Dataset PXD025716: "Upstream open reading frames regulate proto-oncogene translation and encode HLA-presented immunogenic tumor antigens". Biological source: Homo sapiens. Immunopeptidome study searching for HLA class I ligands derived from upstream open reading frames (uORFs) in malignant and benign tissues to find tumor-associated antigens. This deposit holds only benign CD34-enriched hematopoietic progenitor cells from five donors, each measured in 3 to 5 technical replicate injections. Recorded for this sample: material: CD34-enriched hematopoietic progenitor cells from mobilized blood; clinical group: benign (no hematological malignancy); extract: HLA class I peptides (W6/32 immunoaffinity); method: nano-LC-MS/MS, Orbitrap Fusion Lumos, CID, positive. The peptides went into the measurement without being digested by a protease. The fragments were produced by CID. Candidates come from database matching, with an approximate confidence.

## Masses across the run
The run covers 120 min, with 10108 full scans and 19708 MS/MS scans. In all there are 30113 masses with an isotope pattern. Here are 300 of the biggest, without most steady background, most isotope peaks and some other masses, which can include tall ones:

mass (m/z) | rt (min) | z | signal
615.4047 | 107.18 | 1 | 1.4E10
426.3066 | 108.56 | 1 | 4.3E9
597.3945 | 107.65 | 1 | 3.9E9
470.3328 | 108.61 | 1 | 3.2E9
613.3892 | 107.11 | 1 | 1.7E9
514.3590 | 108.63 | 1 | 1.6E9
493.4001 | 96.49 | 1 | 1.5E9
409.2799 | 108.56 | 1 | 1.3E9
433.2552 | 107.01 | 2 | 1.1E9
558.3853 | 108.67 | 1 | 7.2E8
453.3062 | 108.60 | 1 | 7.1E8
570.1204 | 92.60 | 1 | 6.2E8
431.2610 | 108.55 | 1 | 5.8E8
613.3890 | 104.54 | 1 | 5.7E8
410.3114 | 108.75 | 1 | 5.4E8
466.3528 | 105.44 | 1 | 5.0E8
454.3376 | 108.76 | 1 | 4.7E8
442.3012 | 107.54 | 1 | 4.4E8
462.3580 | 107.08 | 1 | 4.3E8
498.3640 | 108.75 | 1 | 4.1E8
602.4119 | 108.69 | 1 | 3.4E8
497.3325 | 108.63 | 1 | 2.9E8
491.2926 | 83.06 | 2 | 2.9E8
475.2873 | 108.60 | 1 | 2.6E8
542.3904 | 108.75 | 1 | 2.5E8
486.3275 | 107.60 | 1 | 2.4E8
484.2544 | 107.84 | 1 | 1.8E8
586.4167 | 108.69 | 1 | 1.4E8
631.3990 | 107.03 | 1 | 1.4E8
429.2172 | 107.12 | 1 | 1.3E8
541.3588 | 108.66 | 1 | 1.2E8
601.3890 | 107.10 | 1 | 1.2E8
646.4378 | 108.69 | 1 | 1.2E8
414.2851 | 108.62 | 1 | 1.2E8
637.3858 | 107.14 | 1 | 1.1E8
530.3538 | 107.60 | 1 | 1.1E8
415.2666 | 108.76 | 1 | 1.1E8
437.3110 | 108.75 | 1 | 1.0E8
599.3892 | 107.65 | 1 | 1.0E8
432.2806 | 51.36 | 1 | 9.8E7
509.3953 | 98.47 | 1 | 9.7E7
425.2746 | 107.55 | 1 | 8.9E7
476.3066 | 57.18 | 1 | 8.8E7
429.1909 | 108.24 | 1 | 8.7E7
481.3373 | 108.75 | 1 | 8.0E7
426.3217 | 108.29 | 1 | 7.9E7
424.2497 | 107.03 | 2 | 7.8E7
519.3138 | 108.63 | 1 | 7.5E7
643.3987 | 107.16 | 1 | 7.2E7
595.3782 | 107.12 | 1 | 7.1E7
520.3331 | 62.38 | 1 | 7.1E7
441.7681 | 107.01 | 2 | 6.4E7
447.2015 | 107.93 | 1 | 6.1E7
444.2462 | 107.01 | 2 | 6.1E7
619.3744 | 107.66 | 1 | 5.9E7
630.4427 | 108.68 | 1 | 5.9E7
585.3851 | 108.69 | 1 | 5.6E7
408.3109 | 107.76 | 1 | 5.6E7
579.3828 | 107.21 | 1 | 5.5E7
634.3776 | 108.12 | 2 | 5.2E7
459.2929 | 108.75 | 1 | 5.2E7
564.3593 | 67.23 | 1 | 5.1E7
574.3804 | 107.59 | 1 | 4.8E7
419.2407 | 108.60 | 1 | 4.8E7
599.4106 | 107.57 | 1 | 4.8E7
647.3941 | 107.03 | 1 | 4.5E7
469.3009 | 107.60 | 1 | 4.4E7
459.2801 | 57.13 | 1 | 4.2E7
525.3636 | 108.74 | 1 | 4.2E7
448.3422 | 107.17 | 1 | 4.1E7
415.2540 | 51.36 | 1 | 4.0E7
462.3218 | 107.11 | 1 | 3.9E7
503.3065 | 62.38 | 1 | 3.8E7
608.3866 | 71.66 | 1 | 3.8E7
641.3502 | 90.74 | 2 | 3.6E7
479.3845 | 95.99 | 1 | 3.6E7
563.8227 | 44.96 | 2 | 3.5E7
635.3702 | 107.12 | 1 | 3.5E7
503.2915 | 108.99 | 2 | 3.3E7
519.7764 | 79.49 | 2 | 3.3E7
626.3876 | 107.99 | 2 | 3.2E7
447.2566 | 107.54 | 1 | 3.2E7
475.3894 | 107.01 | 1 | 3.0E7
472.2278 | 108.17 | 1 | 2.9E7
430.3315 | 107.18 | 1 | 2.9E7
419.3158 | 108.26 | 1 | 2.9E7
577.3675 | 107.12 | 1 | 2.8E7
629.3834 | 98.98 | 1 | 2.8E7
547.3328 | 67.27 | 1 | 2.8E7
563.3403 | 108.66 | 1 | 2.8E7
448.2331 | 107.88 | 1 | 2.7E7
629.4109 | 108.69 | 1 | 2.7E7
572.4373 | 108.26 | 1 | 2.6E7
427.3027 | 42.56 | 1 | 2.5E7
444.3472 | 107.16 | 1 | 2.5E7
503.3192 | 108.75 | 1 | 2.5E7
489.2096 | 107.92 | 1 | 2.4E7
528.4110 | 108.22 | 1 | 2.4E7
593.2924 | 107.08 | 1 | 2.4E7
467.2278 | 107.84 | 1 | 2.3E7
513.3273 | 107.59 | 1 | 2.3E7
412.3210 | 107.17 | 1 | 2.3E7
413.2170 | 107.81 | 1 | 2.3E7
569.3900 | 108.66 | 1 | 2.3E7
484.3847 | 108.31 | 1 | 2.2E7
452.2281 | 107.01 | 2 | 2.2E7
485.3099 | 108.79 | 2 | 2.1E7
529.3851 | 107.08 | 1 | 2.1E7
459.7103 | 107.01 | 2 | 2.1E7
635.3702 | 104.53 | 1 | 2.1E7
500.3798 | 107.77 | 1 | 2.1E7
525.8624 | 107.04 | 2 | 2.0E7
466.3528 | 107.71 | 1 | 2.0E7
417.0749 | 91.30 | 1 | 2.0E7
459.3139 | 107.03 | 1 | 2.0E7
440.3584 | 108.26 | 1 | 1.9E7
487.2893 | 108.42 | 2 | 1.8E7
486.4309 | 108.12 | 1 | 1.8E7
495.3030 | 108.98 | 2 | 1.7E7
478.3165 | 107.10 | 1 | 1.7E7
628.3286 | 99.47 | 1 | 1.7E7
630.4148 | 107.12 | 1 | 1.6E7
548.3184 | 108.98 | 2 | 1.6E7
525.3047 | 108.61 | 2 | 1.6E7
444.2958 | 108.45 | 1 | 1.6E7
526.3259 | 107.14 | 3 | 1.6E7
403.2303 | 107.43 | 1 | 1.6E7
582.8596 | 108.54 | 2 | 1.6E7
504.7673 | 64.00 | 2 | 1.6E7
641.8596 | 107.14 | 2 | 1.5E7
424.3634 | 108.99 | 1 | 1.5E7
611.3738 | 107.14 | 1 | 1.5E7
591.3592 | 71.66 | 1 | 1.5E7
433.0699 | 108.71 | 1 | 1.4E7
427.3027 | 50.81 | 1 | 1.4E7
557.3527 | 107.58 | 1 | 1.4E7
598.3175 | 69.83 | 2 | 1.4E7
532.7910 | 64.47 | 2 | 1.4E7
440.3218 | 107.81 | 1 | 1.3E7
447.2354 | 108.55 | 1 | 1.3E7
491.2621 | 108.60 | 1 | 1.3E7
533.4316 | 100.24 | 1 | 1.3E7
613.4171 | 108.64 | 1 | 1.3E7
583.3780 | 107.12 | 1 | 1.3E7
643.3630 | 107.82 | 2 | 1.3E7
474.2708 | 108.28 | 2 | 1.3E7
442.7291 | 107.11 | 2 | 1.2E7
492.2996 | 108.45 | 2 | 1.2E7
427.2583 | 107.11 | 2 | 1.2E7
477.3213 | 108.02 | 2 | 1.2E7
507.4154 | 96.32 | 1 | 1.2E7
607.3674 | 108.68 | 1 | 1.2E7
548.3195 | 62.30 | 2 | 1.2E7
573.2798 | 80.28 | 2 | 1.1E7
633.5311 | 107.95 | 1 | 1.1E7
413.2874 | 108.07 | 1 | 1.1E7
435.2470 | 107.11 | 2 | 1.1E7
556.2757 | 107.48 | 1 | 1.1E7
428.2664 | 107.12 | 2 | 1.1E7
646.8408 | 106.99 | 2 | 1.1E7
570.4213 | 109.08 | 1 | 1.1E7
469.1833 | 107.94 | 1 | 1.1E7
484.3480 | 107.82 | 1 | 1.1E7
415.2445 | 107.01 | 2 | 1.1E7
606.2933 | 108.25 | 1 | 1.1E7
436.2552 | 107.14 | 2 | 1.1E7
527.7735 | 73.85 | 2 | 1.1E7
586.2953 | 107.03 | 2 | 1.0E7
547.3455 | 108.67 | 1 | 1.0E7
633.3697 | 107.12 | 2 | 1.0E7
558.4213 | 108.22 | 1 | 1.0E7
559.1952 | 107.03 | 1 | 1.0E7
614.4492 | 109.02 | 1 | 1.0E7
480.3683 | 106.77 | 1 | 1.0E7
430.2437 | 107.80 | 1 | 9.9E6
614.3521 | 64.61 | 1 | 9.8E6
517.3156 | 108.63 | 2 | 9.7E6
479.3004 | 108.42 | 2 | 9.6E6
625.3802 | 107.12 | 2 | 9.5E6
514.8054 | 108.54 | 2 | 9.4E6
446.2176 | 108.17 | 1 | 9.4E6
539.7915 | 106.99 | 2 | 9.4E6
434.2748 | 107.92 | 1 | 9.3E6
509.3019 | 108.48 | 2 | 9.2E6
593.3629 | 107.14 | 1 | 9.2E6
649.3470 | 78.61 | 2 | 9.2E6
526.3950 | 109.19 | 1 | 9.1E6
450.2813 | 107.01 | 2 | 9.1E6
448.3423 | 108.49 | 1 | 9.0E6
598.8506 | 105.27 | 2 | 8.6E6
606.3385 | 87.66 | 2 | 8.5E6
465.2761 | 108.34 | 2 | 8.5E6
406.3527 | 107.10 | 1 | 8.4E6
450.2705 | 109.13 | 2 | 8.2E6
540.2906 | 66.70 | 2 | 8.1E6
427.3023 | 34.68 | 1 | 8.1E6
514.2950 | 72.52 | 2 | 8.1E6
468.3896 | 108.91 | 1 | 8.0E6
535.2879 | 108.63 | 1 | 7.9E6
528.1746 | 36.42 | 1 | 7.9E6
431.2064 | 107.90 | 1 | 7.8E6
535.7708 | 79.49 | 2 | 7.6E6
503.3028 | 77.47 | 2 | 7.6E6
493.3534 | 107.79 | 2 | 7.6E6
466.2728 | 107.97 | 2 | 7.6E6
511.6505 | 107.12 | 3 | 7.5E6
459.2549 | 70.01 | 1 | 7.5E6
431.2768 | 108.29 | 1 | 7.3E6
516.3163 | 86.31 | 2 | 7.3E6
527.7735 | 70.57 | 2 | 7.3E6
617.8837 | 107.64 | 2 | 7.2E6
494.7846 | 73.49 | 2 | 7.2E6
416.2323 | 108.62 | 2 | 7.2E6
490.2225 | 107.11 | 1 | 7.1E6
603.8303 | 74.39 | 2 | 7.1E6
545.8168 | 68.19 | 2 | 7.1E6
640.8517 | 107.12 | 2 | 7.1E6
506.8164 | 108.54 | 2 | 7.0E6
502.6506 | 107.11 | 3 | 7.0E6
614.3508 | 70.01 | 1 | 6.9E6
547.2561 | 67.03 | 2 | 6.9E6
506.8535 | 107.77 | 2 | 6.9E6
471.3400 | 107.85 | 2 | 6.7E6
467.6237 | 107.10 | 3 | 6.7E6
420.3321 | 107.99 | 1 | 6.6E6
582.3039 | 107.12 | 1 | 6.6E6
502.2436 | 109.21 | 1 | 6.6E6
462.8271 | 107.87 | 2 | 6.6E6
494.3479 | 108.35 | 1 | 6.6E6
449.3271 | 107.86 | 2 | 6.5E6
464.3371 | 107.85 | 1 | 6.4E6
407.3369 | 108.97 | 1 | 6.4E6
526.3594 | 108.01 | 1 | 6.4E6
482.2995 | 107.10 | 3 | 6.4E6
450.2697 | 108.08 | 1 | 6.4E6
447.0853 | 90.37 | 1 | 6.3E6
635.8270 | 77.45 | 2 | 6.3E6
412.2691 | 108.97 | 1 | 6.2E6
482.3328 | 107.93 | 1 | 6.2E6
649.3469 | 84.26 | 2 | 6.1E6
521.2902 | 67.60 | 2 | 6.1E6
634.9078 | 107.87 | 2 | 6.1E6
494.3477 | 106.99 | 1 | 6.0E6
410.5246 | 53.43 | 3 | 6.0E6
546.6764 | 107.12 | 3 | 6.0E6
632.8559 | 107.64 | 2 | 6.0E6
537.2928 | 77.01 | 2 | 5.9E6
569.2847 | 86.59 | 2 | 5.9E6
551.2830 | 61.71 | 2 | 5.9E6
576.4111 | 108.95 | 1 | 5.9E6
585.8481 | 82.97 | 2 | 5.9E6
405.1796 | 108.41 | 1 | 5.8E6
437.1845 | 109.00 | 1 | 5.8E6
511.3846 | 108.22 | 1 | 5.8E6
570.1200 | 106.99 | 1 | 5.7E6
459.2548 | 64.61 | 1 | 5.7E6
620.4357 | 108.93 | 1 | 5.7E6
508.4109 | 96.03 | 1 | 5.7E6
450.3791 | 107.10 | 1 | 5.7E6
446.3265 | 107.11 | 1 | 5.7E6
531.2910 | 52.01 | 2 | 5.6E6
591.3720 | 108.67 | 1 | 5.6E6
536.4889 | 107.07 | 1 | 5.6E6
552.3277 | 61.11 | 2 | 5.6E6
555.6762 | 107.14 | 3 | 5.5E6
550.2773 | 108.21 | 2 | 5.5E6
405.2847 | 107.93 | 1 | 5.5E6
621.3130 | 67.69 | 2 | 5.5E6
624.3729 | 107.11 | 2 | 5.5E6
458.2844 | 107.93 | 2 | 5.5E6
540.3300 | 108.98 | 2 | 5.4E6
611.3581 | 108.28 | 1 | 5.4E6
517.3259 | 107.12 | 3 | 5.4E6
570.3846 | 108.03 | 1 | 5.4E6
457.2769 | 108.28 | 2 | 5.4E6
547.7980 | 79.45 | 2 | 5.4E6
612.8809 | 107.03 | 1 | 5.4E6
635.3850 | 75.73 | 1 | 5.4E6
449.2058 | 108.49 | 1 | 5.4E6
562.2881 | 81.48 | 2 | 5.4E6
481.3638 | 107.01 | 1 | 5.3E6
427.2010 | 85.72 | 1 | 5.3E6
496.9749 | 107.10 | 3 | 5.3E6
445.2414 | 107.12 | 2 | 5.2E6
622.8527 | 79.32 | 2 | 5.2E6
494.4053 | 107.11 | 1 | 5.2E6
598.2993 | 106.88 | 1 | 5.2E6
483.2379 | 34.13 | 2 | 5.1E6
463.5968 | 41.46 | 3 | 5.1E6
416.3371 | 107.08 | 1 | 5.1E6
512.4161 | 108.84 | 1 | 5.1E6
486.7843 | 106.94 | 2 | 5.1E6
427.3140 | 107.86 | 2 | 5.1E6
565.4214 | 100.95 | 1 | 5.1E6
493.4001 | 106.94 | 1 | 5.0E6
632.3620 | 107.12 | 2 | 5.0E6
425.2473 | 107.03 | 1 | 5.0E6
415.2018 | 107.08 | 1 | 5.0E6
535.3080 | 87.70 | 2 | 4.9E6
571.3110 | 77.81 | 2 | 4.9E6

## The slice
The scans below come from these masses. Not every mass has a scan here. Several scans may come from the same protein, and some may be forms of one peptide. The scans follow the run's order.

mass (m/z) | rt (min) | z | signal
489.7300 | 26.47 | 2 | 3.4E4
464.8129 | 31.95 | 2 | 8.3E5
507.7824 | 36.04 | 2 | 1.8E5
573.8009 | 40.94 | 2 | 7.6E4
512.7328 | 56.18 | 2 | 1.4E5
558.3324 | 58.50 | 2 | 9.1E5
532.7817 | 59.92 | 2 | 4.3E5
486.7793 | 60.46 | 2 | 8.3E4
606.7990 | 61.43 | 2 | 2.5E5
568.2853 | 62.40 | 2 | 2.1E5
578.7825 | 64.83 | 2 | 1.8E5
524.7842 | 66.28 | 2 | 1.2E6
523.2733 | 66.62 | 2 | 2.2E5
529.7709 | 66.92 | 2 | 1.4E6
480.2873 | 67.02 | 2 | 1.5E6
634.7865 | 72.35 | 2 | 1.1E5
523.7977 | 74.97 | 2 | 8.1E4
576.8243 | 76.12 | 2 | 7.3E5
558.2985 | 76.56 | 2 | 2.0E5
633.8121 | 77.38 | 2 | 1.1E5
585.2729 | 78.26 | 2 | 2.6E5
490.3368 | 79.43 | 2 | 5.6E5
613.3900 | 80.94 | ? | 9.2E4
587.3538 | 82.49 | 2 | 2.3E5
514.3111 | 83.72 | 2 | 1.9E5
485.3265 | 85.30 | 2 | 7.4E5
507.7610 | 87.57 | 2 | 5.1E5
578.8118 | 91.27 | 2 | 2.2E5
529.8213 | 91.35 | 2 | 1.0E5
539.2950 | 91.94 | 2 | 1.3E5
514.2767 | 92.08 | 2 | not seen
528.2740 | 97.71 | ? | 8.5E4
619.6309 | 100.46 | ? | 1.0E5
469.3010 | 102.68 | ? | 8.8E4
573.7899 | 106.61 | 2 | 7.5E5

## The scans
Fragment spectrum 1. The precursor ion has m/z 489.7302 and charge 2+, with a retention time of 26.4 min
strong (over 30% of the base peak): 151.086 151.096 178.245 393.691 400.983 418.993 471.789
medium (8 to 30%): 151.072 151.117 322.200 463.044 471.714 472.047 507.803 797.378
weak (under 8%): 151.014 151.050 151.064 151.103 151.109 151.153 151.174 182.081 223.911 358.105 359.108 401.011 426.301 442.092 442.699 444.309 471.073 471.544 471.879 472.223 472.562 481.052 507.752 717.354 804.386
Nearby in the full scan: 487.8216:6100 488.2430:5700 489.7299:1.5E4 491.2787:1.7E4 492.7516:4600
Likeliest peptide: SSSPTHSLY (prob. 90%)
Annotated peaks: 182.08 (y1+), 717.35 (y6+), 804.39 (y7+), 797.38 (b8+), 393.69 (y7-H2O++)

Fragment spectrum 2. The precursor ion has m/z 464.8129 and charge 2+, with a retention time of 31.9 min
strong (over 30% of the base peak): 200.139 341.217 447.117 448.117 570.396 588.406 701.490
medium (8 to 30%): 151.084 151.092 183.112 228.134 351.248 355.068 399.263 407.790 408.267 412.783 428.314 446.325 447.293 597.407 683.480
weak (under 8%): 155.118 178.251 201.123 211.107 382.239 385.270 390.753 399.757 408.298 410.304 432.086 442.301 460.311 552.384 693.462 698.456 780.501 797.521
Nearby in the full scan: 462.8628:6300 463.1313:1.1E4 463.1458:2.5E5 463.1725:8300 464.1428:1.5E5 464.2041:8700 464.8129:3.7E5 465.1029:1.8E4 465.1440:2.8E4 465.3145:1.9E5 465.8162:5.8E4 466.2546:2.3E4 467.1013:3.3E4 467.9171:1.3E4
Likeliest peptide: NLIKKTVL (prob. 90%)
Annotated peaks: 460.31 (y4+), 588.41 (y5+), 701.49 (y6+), 351.25 (y6++), 407.79 (y7++), 228.13 (b2+), 341.22 (b3+), 597.41 (b5+), 698.46 (b6+), 797.52 (b7+), 399.26 (b7++), 442.30 (y4-H2O+), 570.40 (y5-H2O+), 683.48 (y6-H2O+), 211.11 (b2-NH3+), 780.50 (b7-NH3+), 390.75 (b7-NH3++), 200.14 (a2+), 183.11 (int TV-H2O), 201.12 (int TV)

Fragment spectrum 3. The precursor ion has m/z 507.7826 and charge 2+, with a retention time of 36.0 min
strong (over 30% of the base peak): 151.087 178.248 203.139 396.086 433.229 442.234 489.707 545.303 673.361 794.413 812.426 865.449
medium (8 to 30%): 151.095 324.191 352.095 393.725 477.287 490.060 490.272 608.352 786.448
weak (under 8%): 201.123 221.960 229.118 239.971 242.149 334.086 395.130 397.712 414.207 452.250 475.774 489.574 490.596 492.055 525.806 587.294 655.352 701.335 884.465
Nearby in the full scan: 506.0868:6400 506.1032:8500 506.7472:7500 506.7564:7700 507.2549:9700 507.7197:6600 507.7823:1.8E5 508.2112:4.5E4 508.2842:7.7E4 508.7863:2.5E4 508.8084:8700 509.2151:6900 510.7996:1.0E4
Likeliest peptide: EVLQRGEAL (prob. 99%)
Annotated peaks: 203.14 (y2+), 545.30 (y5+), 673.36 (y6+), 786.45 (y7+), 393.73 (y7++), 229.12 (b2+), 812.43 (b7+), 442.23 (b8++), 655.35 (y6-H2O+), 324.19 (b3-H2O+), 452.25 (b4-H2O+), 608.35 (b5-H2O+), 794.41 (b7-H2O+), 397.71 (b7-H2O++), 865.45 (b8-H2O+), 433.23 (b8-H2O++), 201.12 (a2+), 242.15 (int LQ), 414.21 (int RGEA)

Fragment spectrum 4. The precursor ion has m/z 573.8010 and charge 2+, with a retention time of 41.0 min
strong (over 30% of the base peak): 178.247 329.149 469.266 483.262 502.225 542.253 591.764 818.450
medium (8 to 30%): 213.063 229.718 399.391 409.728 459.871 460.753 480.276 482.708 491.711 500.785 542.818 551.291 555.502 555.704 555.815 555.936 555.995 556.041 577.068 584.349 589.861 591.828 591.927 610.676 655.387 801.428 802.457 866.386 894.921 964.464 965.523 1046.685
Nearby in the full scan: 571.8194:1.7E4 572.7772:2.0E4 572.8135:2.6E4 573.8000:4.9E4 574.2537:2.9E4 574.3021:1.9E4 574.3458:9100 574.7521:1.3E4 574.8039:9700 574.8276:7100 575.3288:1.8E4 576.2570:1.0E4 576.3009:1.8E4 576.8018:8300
Likeliest peptide: KIRDAAYFY (prob. 99%)
Annotated peaks: 329.15 (y2+), 584.35 (b5+), 655.39 (b6+), 818.45 (b7+), 409.73 (b7++), 965.52 (b8+), 483.26 (b8++), 801.43 (b7-NH3+)

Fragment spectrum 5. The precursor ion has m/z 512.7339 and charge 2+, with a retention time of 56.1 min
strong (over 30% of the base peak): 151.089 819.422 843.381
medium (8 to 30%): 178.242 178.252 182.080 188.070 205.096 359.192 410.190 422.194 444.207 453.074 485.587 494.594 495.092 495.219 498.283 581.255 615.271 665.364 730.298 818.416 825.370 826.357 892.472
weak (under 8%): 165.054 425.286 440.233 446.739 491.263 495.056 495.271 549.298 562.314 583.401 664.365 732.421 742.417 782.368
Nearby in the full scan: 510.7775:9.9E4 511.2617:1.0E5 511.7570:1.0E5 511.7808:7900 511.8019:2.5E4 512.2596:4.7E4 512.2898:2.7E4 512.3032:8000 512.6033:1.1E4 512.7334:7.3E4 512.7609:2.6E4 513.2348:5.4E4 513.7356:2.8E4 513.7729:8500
Likeliest peptide: NTDLGNDLY (prob. 99%)
Annotated peaks: 182.08 (y1+), 410.19 (y3+), 581.26 (y5+), 444.21 (b4+), 615.27 (b6+), 730.30 (b7+), 843.38 (b8+), 825.37 (b8-H2O+), 826.36 (b8-NH3+)

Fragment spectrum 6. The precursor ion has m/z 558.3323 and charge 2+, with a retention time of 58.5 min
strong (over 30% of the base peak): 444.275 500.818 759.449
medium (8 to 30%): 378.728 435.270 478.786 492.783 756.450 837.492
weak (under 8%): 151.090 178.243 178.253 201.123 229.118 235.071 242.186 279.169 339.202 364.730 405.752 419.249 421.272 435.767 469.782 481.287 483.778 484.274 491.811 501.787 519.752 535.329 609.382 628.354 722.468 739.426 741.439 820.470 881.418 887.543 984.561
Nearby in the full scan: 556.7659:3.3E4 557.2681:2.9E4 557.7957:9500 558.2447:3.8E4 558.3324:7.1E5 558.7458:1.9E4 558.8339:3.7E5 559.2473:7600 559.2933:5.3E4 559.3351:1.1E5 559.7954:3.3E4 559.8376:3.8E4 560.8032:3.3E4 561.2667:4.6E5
Likeliest peptide: DLKPRNIFL (prob. 99%)
Annotated peaks: 279.17 (y2+), 759.45 (y6+), 887.54 (y7+), 444.28 (y7++), 500.82 (y8++), 229.12 (b2+), 837.49 (b7+), 419.25 (b7++), 984.56 (b8+), 492.78 (b8++), 435.77 (y7-NH3++), 339.20 (b3-H2O+), 820.47 (b7-NH3+), 483.78 (b8-H2O++), 484.27 (b8-NH3++), 201.12 (a2+), 242.19 (int LK), 481.29 (int PRNI), 628.35 (int PRNIF)

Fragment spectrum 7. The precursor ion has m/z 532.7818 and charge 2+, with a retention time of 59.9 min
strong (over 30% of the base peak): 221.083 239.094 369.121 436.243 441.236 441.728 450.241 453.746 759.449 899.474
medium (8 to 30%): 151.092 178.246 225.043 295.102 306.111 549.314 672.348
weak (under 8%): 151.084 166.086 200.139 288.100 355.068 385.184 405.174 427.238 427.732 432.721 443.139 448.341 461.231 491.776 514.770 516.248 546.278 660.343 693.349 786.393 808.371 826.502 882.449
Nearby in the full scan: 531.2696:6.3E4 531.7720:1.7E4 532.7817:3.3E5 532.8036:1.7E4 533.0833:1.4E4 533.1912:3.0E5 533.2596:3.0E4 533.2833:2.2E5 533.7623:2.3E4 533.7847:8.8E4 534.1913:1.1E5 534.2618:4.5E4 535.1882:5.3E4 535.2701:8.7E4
Likeliest peptide: GTM(ox)PLRNIF (prob. 99%)
Annotated peaks: 166.09 (y1+), 549.31 (y4+), 759.45 (y6+), 453.75 (y7++), 306.11 (b3+), 516.25 (b5+), 672.35 (b6+), 786.39 (b7+), 899.47 (b8+), 450.24 (b8++), 288.10 (b3-H2O+), 385.18 (b7-NH3++), 882.45 (b8-NH3+), 441.24 (b8-H2O++), 441.73 (b8-NH3++)

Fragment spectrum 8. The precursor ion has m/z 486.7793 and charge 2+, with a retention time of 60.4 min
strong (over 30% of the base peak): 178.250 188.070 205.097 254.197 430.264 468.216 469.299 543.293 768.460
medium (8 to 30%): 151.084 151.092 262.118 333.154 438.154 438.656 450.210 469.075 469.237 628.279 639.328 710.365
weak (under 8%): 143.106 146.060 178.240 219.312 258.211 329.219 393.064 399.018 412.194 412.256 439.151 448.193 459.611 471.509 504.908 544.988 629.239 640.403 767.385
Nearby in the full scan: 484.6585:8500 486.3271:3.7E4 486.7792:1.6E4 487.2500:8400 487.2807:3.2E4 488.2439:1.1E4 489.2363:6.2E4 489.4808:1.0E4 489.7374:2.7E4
Likeliest peptide: KSLTPLQW (prob. 99%)
Annotated peaks: 205.10 (y1+), 333.15 (y2+), 543.29 (y4+), 329.22 (b3+), 430.26 (b4+), 640.40 (b6+), 768.46 (b7+), 412.26 (b4-H2O+)

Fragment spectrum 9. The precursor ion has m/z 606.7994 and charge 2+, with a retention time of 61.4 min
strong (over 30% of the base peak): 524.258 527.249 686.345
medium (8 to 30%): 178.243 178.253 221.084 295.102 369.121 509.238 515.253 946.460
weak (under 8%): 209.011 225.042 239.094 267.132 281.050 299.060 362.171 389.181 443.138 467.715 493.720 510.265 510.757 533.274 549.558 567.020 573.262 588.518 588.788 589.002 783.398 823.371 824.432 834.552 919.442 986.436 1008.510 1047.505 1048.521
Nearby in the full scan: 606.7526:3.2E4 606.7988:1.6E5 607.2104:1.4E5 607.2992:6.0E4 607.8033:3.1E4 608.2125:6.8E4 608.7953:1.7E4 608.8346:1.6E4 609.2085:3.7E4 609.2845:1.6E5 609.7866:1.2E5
Likeliest peptide: ATRDELPYTF (prob. 99%)
Annotated peaks: 267.13 (y2+), 527.25 (y4+), 573.26 (b5+), 686.35 (b6+), 783.40 (b7+), 946.46 (b8+), 1047.51 (b9+), 524.26 (b9++), 509.24 (y4-H2O+), 515.25 (b9-H2O++), 362.17 (int PYT)

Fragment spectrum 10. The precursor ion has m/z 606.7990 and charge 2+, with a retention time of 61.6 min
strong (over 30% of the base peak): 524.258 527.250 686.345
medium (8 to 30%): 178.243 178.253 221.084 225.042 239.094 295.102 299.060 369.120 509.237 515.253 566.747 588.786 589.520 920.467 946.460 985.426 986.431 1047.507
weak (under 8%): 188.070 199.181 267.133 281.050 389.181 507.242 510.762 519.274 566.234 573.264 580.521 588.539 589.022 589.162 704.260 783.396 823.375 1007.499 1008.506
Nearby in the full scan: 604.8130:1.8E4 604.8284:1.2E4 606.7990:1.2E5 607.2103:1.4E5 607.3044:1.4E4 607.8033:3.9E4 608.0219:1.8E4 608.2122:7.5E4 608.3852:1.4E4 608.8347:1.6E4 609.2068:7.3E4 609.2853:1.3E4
Same precursor as scan 9 and at about the same time. The peaks in common include scan 9's b5+, b6+, b7+, b8+, b9+, b9++, y2+ and y4+.
Likeliest peptide: ATRDELPYTF (prob. 99%)
Annotated peaks: 267.13 (y2+), 527.25 (y4+), 573.26 (b5+), 686.35 (b6+), 783.40 (b7+), 946.46 (b8+), 1047.51 (b9+), 524.26 (b9++), 509.24 (y4-H2O+), 515.25 (b9-H2O++)

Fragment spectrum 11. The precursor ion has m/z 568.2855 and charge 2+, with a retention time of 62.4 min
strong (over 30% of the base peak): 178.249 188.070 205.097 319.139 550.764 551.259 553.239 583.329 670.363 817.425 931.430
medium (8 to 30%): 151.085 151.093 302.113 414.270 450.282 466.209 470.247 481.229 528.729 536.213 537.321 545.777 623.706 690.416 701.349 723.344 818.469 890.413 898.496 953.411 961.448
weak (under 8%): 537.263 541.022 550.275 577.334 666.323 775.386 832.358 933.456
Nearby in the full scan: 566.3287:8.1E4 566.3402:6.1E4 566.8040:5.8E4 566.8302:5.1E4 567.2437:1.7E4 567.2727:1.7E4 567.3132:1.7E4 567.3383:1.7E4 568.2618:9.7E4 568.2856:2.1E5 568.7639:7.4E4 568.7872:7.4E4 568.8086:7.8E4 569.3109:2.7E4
Likeliest peptide: RANQISFNW (prob. 99%)
Annotated peaks: 205.10 (y1+), 319.14 (y2+), 466.21 (y3+), 553.24 (y4+), 666.32 (y5+), 470.25 (b4+), 583.33 (b5+), 670.36 (b6+), 817.43 (b7+), 302.11 (y2-NH3+), 536.21 (y4-NH3+), 890.41 (y7-H2O+), 961.45 (y8-H2O+)
Apparently also in the isolation window: KVSVYLQNW (2+), giving 414.27 (b4+), 577.33 (b5+), 690.42 (b6+), 723.34 (y5+), 818.47 (b7+)

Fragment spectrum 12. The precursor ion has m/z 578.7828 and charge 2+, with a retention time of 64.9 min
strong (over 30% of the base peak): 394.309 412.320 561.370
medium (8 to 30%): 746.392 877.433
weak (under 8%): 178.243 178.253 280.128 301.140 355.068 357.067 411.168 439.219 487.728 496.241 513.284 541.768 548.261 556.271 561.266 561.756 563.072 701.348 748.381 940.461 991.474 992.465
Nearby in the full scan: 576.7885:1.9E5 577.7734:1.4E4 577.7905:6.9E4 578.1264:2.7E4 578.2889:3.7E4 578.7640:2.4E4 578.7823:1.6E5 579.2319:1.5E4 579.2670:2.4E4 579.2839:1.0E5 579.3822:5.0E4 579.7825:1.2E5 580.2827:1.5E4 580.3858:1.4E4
Likeliest peptide: RTFNNIMNF (prob. 90%)
Annotated peaks: 280.13 (y2+), 411.17 (y3+), 746.39 (b6+), 877.43 (b7+), 439.22 (b7++), 991.47 (b8+), 496.24 (b8++), 487.73 (b8-NH3++)

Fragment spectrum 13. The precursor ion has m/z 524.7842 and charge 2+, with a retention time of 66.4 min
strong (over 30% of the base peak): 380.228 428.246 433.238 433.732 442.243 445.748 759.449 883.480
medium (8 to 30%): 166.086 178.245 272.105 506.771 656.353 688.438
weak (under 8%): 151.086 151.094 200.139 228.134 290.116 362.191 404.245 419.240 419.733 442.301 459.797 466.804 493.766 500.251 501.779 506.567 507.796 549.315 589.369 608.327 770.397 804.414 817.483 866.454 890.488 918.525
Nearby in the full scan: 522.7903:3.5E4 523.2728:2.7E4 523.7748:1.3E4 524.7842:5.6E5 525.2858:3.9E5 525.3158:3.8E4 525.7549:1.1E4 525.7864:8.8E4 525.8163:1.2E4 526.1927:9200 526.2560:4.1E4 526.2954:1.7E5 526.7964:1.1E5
Compared with scan 7, the neutral mass is about 16.00 Da lighter. Recurring here: that scan's y1+, y4+ and y6+. Moved by the same mass: scan 7's b3+ to 290.12, b5+ to 500.25, b6+ to 656.35, b7+ to 770.40, b8+ to 883.48.
Likeliest peptide: GTMPLRNIF (prob. 99%)
Annotated peaks: 166.09 (y1+), 549.32 (y4+), 759.45 (y6+), 380.23 (y6++), 890.49 (y7+), 445.75 (y7++), 290.12 (b3+), 500.25 (b5+), 656.35 (b6+), 770.40 (b7+), 883.48 (b8+), 442.24 (b8++), 272.11 (b3-H2O+), 866.45 (b8-NH3+), 433.24 (b8-H2O++), 433.73 (b8-NH3++), 200.14 (int NI-CO), 228.13 (int NI)

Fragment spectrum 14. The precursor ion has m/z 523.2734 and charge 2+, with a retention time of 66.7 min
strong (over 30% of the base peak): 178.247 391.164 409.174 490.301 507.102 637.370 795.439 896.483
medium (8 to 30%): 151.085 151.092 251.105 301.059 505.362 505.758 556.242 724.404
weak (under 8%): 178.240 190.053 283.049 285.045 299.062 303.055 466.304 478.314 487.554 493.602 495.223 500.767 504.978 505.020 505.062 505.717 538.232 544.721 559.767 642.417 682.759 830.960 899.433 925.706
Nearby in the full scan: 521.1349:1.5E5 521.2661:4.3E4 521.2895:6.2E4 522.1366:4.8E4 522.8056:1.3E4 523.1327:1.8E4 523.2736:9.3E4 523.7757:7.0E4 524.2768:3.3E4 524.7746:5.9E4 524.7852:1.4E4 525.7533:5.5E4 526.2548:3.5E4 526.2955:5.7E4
Likeliest peptide: KTFLFSATM (prob. 99%)
Annotated peaks: 251.11 (y2+), 409.17 (y4+), 556.24 (y5+), 490.30 (b4+), 637.37 (b5+), 724.40 (b6+), 795.44 (b7+), 896.48 (b8+), 391.16 (y4-H2O+), 538.23 (y5-H2O+), 899.43 (y8-H2O+)

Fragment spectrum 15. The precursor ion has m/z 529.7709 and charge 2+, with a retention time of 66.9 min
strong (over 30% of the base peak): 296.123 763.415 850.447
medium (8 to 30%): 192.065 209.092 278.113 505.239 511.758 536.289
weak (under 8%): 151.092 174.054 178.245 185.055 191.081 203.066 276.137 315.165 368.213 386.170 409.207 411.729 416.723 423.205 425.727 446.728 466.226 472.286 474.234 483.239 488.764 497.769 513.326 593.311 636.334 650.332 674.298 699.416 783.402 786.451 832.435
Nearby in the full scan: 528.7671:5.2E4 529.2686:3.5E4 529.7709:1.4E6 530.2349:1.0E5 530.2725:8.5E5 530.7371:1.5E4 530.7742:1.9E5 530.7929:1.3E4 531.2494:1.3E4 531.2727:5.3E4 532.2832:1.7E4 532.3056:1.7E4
Likeliest peptide: HALDRGLGGY (prob. 75%)
Annotated peaks: 296.12 (y3+), 409.21 (y4+), 466.23 (y5+), 850.45 (y8+), 425.73 (y8++), 593.31 (b5+), 650.33 (b6+), 763.42 (b7+), 278.11 (y3-H2O+), 832.44 (y8-H2O+), 416.72 (y8-H2O++)

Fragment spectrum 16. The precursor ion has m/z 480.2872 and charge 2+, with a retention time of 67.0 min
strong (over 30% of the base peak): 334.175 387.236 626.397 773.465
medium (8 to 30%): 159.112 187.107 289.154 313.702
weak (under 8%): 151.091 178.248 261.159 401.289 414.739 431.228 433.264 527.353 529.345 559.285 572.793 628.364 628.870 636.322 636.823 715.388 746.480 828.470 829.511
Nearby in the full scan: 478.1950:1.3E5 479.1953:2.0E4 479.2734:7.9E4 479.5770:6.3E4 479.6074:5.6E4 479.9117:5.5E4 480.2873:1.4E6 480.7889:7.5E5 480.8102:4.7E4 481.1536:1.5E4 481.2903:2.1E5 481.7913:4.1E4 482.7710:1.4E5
Likeliest peptide: SVFPGARLL (prob. 99%)
Annotated peaks: 401.29 (y3+), 529.35 (y5+), 626.40 (y6+), 313.70 (y6++), 773.47 (y7+), 387.24 (y7++), 187.11 (b2+), 334.18 (b3+), 431.23 (b4+), 559.29 (b6+), 715.39 (b7+), 828.47 (b8+), 414.74 (b8++), 159.11 (a2+)

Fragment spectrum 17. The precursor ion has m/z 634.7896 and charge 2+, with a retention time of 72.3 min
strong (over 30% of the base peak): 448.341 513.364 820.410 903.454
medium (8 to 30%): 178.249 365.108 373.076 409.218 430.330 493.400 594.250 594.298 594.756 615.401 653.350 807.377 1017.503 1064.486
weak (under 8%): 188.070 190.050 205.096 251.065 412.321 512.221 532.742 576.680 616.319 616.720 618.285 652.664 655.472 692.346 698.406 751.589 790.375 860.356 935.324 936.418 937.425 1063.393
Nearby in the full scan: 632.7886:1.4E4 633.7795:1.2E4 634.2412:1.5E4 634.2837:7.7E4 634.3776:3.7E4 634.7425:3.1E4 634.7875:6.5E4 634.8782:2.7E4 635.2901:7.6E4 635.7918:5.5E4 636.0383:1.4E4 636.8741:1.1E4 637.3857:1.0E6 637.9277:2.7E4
Likeliest peptide: GTHLPWDEQW (prob. 90%)
Annotated peaks: 205.10 (y1+), 860.36 (y6+), 409.22 (b4+), 692.35 (b6+), 807.38 (b7+), 936.42 (b8+), 1064.49 (b9+), 532.74 (b9++), 937.43 (b8+ isotope)

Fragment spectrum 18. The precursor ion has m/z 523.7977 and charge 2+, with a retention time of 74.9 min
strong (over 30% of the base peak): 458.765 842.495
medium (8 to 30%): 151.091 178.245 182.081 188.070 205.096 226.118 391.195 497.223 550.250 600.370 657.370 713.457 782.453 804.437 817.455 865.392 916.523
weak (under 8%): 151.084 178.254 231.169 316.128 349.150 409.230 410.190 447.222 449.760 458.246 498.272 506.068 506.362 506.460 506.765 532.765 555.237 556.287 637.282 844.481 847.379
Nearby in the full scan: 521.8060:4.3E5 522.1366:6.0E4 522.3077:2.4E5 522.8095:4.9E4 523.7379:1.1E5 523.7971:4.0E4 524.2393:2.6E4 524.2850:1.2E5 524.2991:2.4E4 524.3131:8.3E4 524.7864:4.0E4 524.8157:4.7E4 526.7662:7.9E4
Likeliest peptide: KTLSGLLEW (prob. 99%)
Annotated peaks: 205.10 (y1+), 447.22 (y3+), 600.37 (b6+), 713.46 (b7+), 842.50 (b8+), 316.13 (y2-H2O+)
Apparently also in the isolation window: LSDSFSDLY (2+), giving 182.08 (y1+), 410.19 (y3+), 497.22 (y4+), 550.25 (b5+), 637.28 (b6+), 865.39 (b8+)

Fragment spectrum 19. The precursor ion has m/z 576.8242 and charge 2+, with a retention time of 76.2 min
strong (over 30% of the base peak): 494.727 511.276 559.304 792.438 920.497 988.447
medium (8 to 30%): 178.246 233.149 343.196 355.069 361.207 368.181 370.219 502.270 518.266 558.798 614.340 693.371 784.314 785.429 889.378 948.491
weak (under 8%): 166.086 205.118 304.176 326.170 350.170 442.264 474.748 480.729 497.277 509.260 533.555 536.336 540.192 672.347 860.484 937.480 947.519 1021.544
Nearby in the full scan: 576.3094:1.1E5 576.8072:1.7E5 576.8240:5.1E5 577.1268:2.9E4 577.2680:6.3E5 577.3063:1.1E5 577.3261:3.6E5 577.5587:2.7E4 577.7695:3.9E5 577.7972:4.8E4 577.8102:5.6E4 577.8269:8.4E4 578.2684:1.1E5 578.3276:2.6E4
Likeliest peptide: FRFIEVQTL (prob. 99%)
Annotated peaks: 233.15 (y2+), 361.21 (y3+), 304.18 (b2+), 693.37 (b5+), 792.44 (b6+), 920.50 (b7+), 1021.54 (b8+), 511.28 (b8++), 343.20 (y3-H2O+), 442.26 (y4-H2O+), 502.27 (b8-H2O++)

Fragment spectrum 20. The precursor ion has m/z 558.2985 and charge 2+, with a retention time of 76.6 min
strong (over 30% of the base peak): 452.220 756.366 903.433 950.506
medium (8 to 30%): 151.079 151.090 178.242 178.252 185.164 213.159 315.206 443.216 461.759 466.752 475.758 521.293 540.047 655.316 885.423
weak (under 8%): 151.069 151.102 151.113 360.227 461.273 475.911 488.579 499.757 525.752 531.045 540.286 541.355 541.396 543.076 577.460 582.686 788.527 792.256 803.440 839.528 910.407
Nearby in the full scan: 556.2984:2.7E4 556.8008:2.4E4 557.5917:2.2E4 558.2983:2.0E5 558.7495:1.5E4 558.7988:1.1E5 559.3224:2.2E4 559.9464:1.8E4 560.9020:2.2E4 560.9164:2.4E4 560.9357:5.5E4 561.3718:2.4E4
Likeliest peptide: VLFTGREFF (prob. 99%)
Annotated peaks: 655.32 (y5+), 756.37 (y6+), 903.43 (y7+), 452.22 (y7++), 213.16 (b2+), 360.23 (b3+), 461.27 (b4+), 803.44 (b7+), 950.51 (b8+), 475.76 (b8++), 885.42 (y7-H2O+), 443.22 (y7-H2O++), 499.76 (y8-H2O++), 466.75 (b8-H2O++), 185.16 (a2+)

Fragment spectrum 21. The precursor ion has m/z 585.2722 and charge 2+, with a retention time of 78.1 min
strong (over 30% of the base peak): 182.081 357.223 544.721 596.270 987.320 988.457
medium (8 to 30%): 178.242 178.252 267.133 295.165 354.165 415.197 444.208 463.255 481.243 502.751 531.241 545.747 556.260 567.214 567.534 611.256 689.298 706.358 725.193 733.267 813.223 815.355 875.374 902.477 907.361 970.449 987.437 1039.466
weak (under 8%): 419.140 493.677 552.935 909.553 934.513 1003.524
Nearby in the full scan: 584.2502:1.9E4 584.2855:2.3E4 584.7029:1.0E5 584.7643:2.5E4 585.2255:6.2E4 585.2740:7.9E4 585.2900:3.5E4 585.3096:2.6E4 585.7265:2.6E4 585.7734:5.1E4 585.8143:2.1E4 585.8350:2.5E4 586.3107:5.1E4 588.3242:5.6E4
Likeliest peptide: LTETEDWLY (prob. 99%)
Annotated peaks: 182.08 (y1+), 295.17 (y2+), 481.24 (y3+), 596.27 (y4+), 689.30 (b6+), 875.37 (b7+), 988.46 (b8+), 556.26 (b5-H2O+), 970.45 (b8-H2O+), 415.20 (int DWL)
Apparently also in the isolation window: KIFEGMPVTF (2+), giving 267.13 (y2+), 463.26 (y4+), 706.36 (b6+), 902.48 (b8+), 1003.52 (b9+)

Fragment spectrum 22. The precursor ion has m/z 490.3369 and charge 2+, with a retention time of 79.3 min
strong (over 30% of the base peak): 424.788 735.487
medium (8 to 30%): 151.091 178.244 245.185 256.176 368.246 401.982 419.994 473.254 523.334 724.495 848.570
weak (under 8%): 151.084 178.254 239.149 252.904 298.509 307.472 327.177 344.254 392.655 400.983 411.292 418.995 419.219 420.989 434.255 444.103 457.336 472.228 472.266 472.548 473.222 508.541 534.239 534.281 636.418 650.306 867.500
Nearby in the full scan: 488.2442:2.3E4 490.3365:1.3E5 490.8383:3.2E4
Likeliest peptide: VRPGILVLI (prob. 99%)
Annotated peaks: 245.19 (y2+), 344.25 (y3+), 457.34 (y4+), 724.50 (y7+), 256.18 (b2+), 523.33 (b5+), 636.42 (b6+), 735.49 (b7+), 368.25 (b7++), 848.57 (b8+), 424.79 (b8++), 239.15 (b2-NH3+)

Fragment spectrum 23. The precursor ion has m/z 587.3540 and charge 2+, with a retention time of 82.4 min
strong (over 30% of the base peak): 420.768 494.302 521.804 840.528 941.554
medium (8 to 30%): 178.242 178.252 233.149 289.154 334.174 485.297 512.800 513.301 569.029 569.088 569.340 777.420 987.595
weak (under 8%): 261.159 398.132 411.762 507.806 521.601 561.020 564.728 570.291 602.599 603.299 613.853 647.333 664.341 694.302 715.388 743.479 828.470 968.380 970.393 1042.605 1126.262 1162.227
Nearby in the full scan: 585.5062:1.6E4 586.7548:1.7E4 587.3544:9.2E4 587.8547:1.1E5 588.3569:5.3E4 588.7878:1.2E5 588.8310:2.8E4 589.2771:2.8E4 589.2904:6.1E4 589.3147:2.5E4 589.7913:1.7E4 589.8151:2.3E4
Compared with scan 16, this peptide measures about 214.13 Da heavier. Recurring here: scan 16's b3+, b7+ and b8+. Shifted by that mass, divided by the ion's charge: scan 16's b8++ to 521.80 (b10++ here), y5+ to 743.48 (y7+ here), y6+ to 840.53 (y8+ here), y6++ to 420.77 (y8++ here), y7+ to 987.60 (y9+ here).
Likeliest peptide: SVFPGARLLTI (prob. 99%)
Annotated peaks: 233.15 (y2+), 743.48 (y7+), 840.53 (y8+), 420.77 (y8++), 987.60 (y9+), 494.30 (y9++), 334.17 (b3+), 715.39 (b7+), 828.47 (b8+), 941.55 (b9+), 1042.61 (b10+), 521.80 (b10++), 411.76 (y8-H2O++), 485.30 (y9-H2O++), 512.80 (b10-H2O++), 513.30 (b10-H2O++ isotope)

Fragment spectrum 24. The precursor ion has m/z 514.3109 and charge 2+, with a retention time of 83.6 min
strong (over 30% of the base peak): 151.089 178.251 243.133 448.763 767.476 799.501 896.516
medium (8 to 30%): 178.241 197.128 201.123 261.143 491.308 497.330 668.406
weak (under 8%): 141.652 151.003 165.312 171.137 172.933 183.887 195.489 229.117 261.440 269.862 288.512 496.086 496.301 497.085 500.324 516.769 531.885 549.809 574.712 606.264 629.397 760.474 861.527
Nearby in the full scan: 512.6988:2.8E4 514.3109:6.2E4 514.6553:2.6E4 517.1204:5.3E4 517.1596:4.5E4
Likeliest peptide: DLGLRIVEI (prob. 99%)
Annotated peaks: 261.14 (y2+), 629.40 (y5+), 799.50 (y7+), 229.12 (b2+), 668.41 (b6+), 767.48 (b7+), 896.52 (b8+), 448.76 (b8++), 243.13 (y2-H2O+), 201.12 (a2+)

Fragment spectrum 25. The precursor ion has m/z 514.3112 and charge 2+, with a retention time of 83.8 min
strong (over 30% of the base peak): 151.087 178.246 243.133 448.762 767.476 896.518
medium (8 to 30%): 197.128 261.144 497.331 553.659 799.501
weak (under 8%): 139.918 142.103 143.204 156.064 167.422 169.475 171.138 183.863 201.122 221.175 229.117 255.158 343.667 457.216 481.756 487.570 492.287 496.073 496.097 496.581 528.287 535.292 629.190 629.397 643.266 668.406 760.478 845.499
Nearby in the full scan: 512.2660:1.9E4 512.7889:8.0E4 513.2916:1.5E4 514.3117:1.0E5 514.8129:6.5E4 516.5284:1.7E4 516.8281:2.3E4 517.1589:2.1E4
The same precursor as scan 24 and at about the same time. Shared peaks include that scan's b2+, b6+, b7+, b8+, b8++, y2+, y5+ and y7+.
Likeliest peptide: DLGLRIVEI (prob. 99%)
Annotated peaks: 261.14 (y2+), 629.40 (y5+), 799.50 (y7+), 229.12 (b2+), 668.41 (b6+), 767.48 (b7+), 896.52 (b8+), 448.76 (b8++), 243.13 (y2-H2O+), 201.12 (a2+)

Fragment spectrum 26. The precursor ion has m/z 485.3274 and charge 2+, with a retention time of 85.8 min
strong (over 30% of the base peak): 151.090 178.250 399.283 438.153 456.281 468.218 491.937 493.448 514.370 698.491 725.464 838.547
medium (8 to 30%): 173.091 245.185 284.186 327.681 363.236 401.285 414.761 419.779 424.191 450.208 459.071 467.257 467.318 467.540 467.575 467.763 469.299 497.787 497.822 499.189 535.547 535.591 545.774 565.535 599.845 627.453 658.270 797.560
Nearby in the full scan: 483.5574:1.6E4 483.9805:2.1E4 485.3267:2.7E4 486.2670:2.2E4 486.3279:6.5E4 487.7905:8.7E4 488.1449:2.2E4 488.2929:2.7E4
Likeliest peptide: TAVALLRLL (prob. 99%)
Annotated peaks: 245.19 (y2+), 401.29 (y3+), 514.37 (y4+), 627.45 (y5+), 698.49 (y6+), 797.56 (y7+), 399.28 (y7++), 173.09 (b2+), 456.28 (b5+), 725.46 (b7+), 363.24 (b7++), 838.55 (b8+), 419.78 (b8++)

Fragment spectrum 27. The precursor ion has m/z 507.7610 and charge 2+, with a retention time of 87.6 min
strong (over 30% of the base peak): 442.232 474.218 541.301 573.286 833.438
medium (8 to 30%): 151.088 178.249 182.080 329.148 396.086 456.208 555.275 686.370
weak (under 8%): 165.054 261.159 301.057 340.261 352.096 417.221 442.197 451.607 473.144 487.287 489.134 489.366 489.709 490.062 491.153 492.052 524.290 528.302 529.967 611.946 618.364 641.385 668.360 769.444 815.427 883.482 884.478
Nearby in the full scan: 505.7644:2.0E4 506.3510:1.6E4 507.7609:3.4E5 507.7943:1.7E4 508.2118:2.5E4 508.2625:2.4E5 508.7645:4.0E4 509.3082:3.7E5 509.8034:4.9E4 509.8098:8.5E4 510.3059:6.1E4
Likeliest peptide: ASDSIVLFY (prob. 99%)
Annotated peaks: 182.08 (y1+), 329.15 (y2+), 442.23 (y3+), 541.30 (y4+), 474.22 (b5+), 573.29 (b6+), 686.37 (b7+), 833.44 (b8+), 456.21 (b5-H2O+), 555.28 (b6-H2O+), 668.36 (b7-H2O+), 815.43 (b8-H2O+), 261.16 (int LF)

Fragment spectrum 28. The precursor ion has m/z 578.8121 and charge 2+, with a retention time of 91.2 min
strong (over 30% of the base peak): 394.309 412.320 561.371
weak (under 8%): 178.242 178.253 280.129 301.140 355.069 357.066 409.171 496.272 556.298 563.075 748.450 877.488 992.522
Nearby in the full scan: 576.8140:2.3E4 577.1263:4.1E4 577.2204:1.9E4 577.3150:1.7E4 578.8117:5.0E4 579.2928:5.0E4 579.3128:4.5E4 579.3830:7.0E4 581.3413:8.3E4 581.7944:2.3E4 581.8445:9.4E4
Likeliest peptide: FALRFLENF (prob. 90%)
Annotated peaks: 280.13 (y2+), 409.17 (y3+), 748.45 (b6+), 877.49 (b7+), 496.27 (b8++), 992.52 (y8-NH3+)

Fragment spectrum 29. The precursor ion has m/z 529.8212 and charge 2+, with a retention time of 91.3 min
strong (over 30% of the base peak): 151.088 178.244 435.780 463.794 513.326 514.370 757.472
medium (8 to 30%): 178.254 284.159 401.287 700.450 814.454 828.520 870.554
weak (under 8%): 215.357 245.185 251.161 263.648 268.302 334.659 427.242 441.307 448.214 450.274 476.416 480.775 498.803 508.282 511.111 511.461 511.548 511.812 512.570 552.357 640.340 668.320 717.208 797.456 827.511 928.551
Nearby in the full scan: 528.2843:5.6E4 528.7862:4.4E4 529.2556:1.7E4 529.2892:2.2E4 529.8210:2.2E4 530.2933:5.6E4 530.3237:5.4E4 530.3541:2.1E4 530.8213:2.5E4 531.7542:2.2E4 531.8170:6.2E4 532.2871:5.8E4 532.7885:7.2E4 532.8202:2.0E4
Likeliest peptide: TSIGWLRLL (prob. 99%)
Annotated peaks: 245.19 (y2+), 401.29 (y3+), 514.37 (y4+), 700.45 (y5+), 757.47 (y6+), 870.55 (y7+), 435.78 (y7++), 814.45 (b7+), 284.16 (b3-H2O+), 640.34 (b6-H2O+)

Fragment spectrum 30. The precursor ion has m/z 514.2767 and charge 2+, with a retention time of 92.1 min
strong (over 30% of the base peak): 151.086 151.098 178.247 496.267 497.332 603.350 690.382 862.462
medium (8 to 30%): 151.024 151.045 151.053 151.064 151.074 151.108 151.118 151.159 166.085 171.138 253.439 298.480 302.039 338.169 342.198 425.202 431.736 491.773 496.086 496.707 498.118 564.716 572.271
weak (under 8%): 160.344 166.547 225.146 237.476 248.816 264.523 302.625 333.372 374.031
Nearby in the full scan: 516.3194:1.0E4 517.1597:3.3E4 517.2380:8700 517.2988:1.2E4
Likeliest peptide: QTLLFSATF (prob. 85%); else VFVGLSSATF (prob. 10%)
The evidence is split between these peptides.
Annotated peaks, taking the likeliest candidate: 166.09 (y1+), 338.17 (y3+), 425.20 (y4+), 572.27 (y5+), 603.35 (b5+), 690.38 (b6+), 862.46 (b8+)

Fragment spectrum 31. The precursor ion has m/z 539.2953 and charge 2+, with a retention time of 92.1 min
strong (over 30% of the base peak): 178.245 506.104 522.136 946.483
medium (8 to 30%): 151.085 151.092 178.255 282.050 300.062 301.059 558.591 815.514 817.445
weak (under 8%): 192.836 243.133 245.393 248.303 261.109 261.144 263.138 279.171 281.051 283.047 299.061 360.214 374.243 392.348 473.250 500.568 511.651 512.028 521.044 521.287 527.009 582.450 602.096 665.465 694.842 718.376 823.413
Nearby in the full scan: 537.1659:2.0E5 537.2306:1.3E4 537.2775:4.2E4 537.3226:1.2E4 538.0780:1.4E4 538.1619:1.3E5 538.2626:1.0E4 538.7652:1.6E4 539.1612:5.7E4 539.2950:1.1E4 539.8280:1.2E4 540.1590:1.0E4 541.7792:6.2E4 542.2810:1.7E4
Likeliest peptide: FLLQDTVEL (prob. 90%)
Annotated peaks: 261.14 (y2+), 360.21 (y3+), 374.24 (b3+), 718.38 (b6+), 817.45 (b7+), 946.48 (b8+), 243.13 (y2-H2O+)

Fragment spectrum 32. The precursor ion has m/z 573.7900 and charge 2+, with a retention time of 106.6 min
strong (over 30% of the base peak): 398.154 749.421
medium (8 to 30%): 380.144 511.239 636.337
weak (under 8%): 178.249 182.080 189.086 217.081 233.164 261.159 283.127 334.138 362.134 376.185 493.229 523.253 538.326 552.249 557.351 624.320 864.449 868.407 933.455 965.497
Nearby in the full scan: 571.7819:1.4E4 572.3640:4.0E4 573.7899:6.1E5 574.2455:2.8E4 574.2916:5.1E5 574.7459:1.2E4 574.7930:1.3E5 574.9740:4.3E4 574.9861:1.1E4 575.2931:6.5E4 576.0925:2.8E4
Likeliest peptide: FIDFLIDTY (prob. 99%)
Annotated peaks: 182.08 (y1+), 283.13 (y2+), 398.15 (y3+), 511.24 (y4+), 624.32 (y5+), 261.16 (b2+), 376.19 (b3+), 523.25 (b4+), 636.34 (b5+), 749.42 (b6+), 864.45 (b7+), 965.50 (b8+), 380.14 (y3-H2O+), 493.23 (y4-H2O+), 868.41 (y7-H2O+), 233.16 (a2+), 189.09 (int DT-CO), 217.08 (int DT)

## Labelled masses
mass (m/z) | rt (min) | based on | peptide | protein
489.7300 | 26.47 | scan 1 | SSSPTHSLY | DOCK2
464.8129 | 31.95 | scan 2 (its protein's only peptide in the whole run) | NLIKKTVL | WDR43 (rests on one peptide)
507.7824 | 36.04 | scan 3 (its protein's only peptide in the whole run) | EVLQRGEAL | SEC22B (rests on one peptide)
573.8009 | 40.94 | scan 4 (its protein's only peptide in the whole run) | KIRDAAYFY | TRANK1 (rests on one peptide)
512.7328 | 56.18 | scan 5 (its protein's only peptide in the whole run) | NTDLGNDLY | LEO1 (rests on one peptide)
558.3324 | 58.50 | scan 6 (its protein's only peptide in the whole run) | DLKPRNIFL | EIF2AK1 (rests on one peptide)
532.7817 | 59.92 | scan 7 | GTM(ox)PLRNIF | TECR
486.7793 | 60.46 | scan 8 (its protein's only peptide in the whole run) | KSLTPLQW | SLAIN1 (rests on one peptide)
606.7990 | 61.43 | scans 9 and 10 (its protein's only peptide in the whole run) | ATRDELPYTF | NOP14 (rests on one peptide)
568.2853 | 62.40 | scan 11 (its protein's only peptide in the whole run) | RANQISFNW | KIDINS220 (rests on one peptide)
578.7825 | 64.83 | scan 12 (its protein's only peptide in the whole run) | RTFNNIMNF | CIT (rests on one peptide)
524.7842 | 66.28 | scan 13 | GTMPLRNIF | TECR
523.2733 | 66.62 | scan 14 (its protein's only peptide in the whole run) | KTFLFSATM | DDX47 (rests on one peptide)
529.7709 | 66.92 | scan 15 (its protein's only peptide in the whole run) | HALDRGLGGY (uncertain) | SLC16A11, if the peptide is right (rests on one peptide)
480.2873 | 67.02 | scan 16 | SVFPGARLL | CARM1
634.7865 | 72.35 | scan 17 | GTHLPWDEQW | LARS1
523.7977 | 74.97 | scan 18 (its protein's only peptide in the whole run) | KTLSGLLEW | HNRNPLL (rests on one peptide)
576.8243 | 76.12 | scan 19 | FRFIEVQTL | LARS1
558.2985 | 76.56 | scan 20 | VLFTGREFF | DDAH2 (or a close relative)
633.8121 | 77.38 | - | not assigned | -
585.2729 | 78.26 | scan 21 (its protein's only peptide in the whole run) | LTETEDWLY | HSPH1 (rests on one peptide)
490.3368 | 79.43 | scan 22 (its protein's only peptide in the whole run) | VRPGILVLI | URM1 (rests on one peptide)
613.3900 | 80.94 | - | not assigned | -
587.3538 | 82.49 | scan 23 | SVFPGARLLTI | CARM1
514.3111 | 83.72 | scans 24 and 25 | DLGLRIVEI | DDAH2
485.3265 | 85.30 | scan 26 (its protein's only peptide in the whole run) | TAVALLRLL | MLEC (rests on one peptide)
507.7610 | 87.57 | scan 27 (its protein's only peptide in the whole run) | ASDSIVLFY | TXNDC16 (rests on one peptide)
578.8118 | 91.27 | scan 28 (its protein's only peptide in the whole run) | FALRFLENF | SCML2 (rests on one peptide)
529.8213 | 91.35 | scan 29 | TSIGWLRLL | BIRC6
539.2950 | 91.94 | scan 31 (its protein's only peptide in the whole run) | FLLQDTVEL | EIF4G2 (rests on one peptide)
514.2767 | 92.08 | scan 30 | QTLLFSATF | DDX42
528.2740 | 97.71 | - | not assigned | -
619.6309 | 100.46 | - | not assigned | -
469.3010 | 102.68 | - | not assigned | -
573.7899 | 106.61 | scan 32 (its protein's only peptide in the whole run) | FIDFLIDTY | P2RX7 (rests on one peptide)

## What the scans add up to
- Scans 16 and 23: 2 peptides of Histone-arginine methyltransferase CARM1 (CARM1, Q86X55). These scans cover residues 30-40 of its 608 residues.
- Scans 17 and 19: 2 peptides of Leucine--tRNA ligase, cytoplasmic (LARS1, Q9P2J5). These scans cover residues 580-589 and 849-857 of its 1176 residues.
- Scans 20, 24 and 25: 2 peptides of Putative hydrolase DDAH2 (DDAH2, O95865). These scans cover residues 109-117 and 129-137 of its 285 residues. 1 of the peptides could also come from a close relative.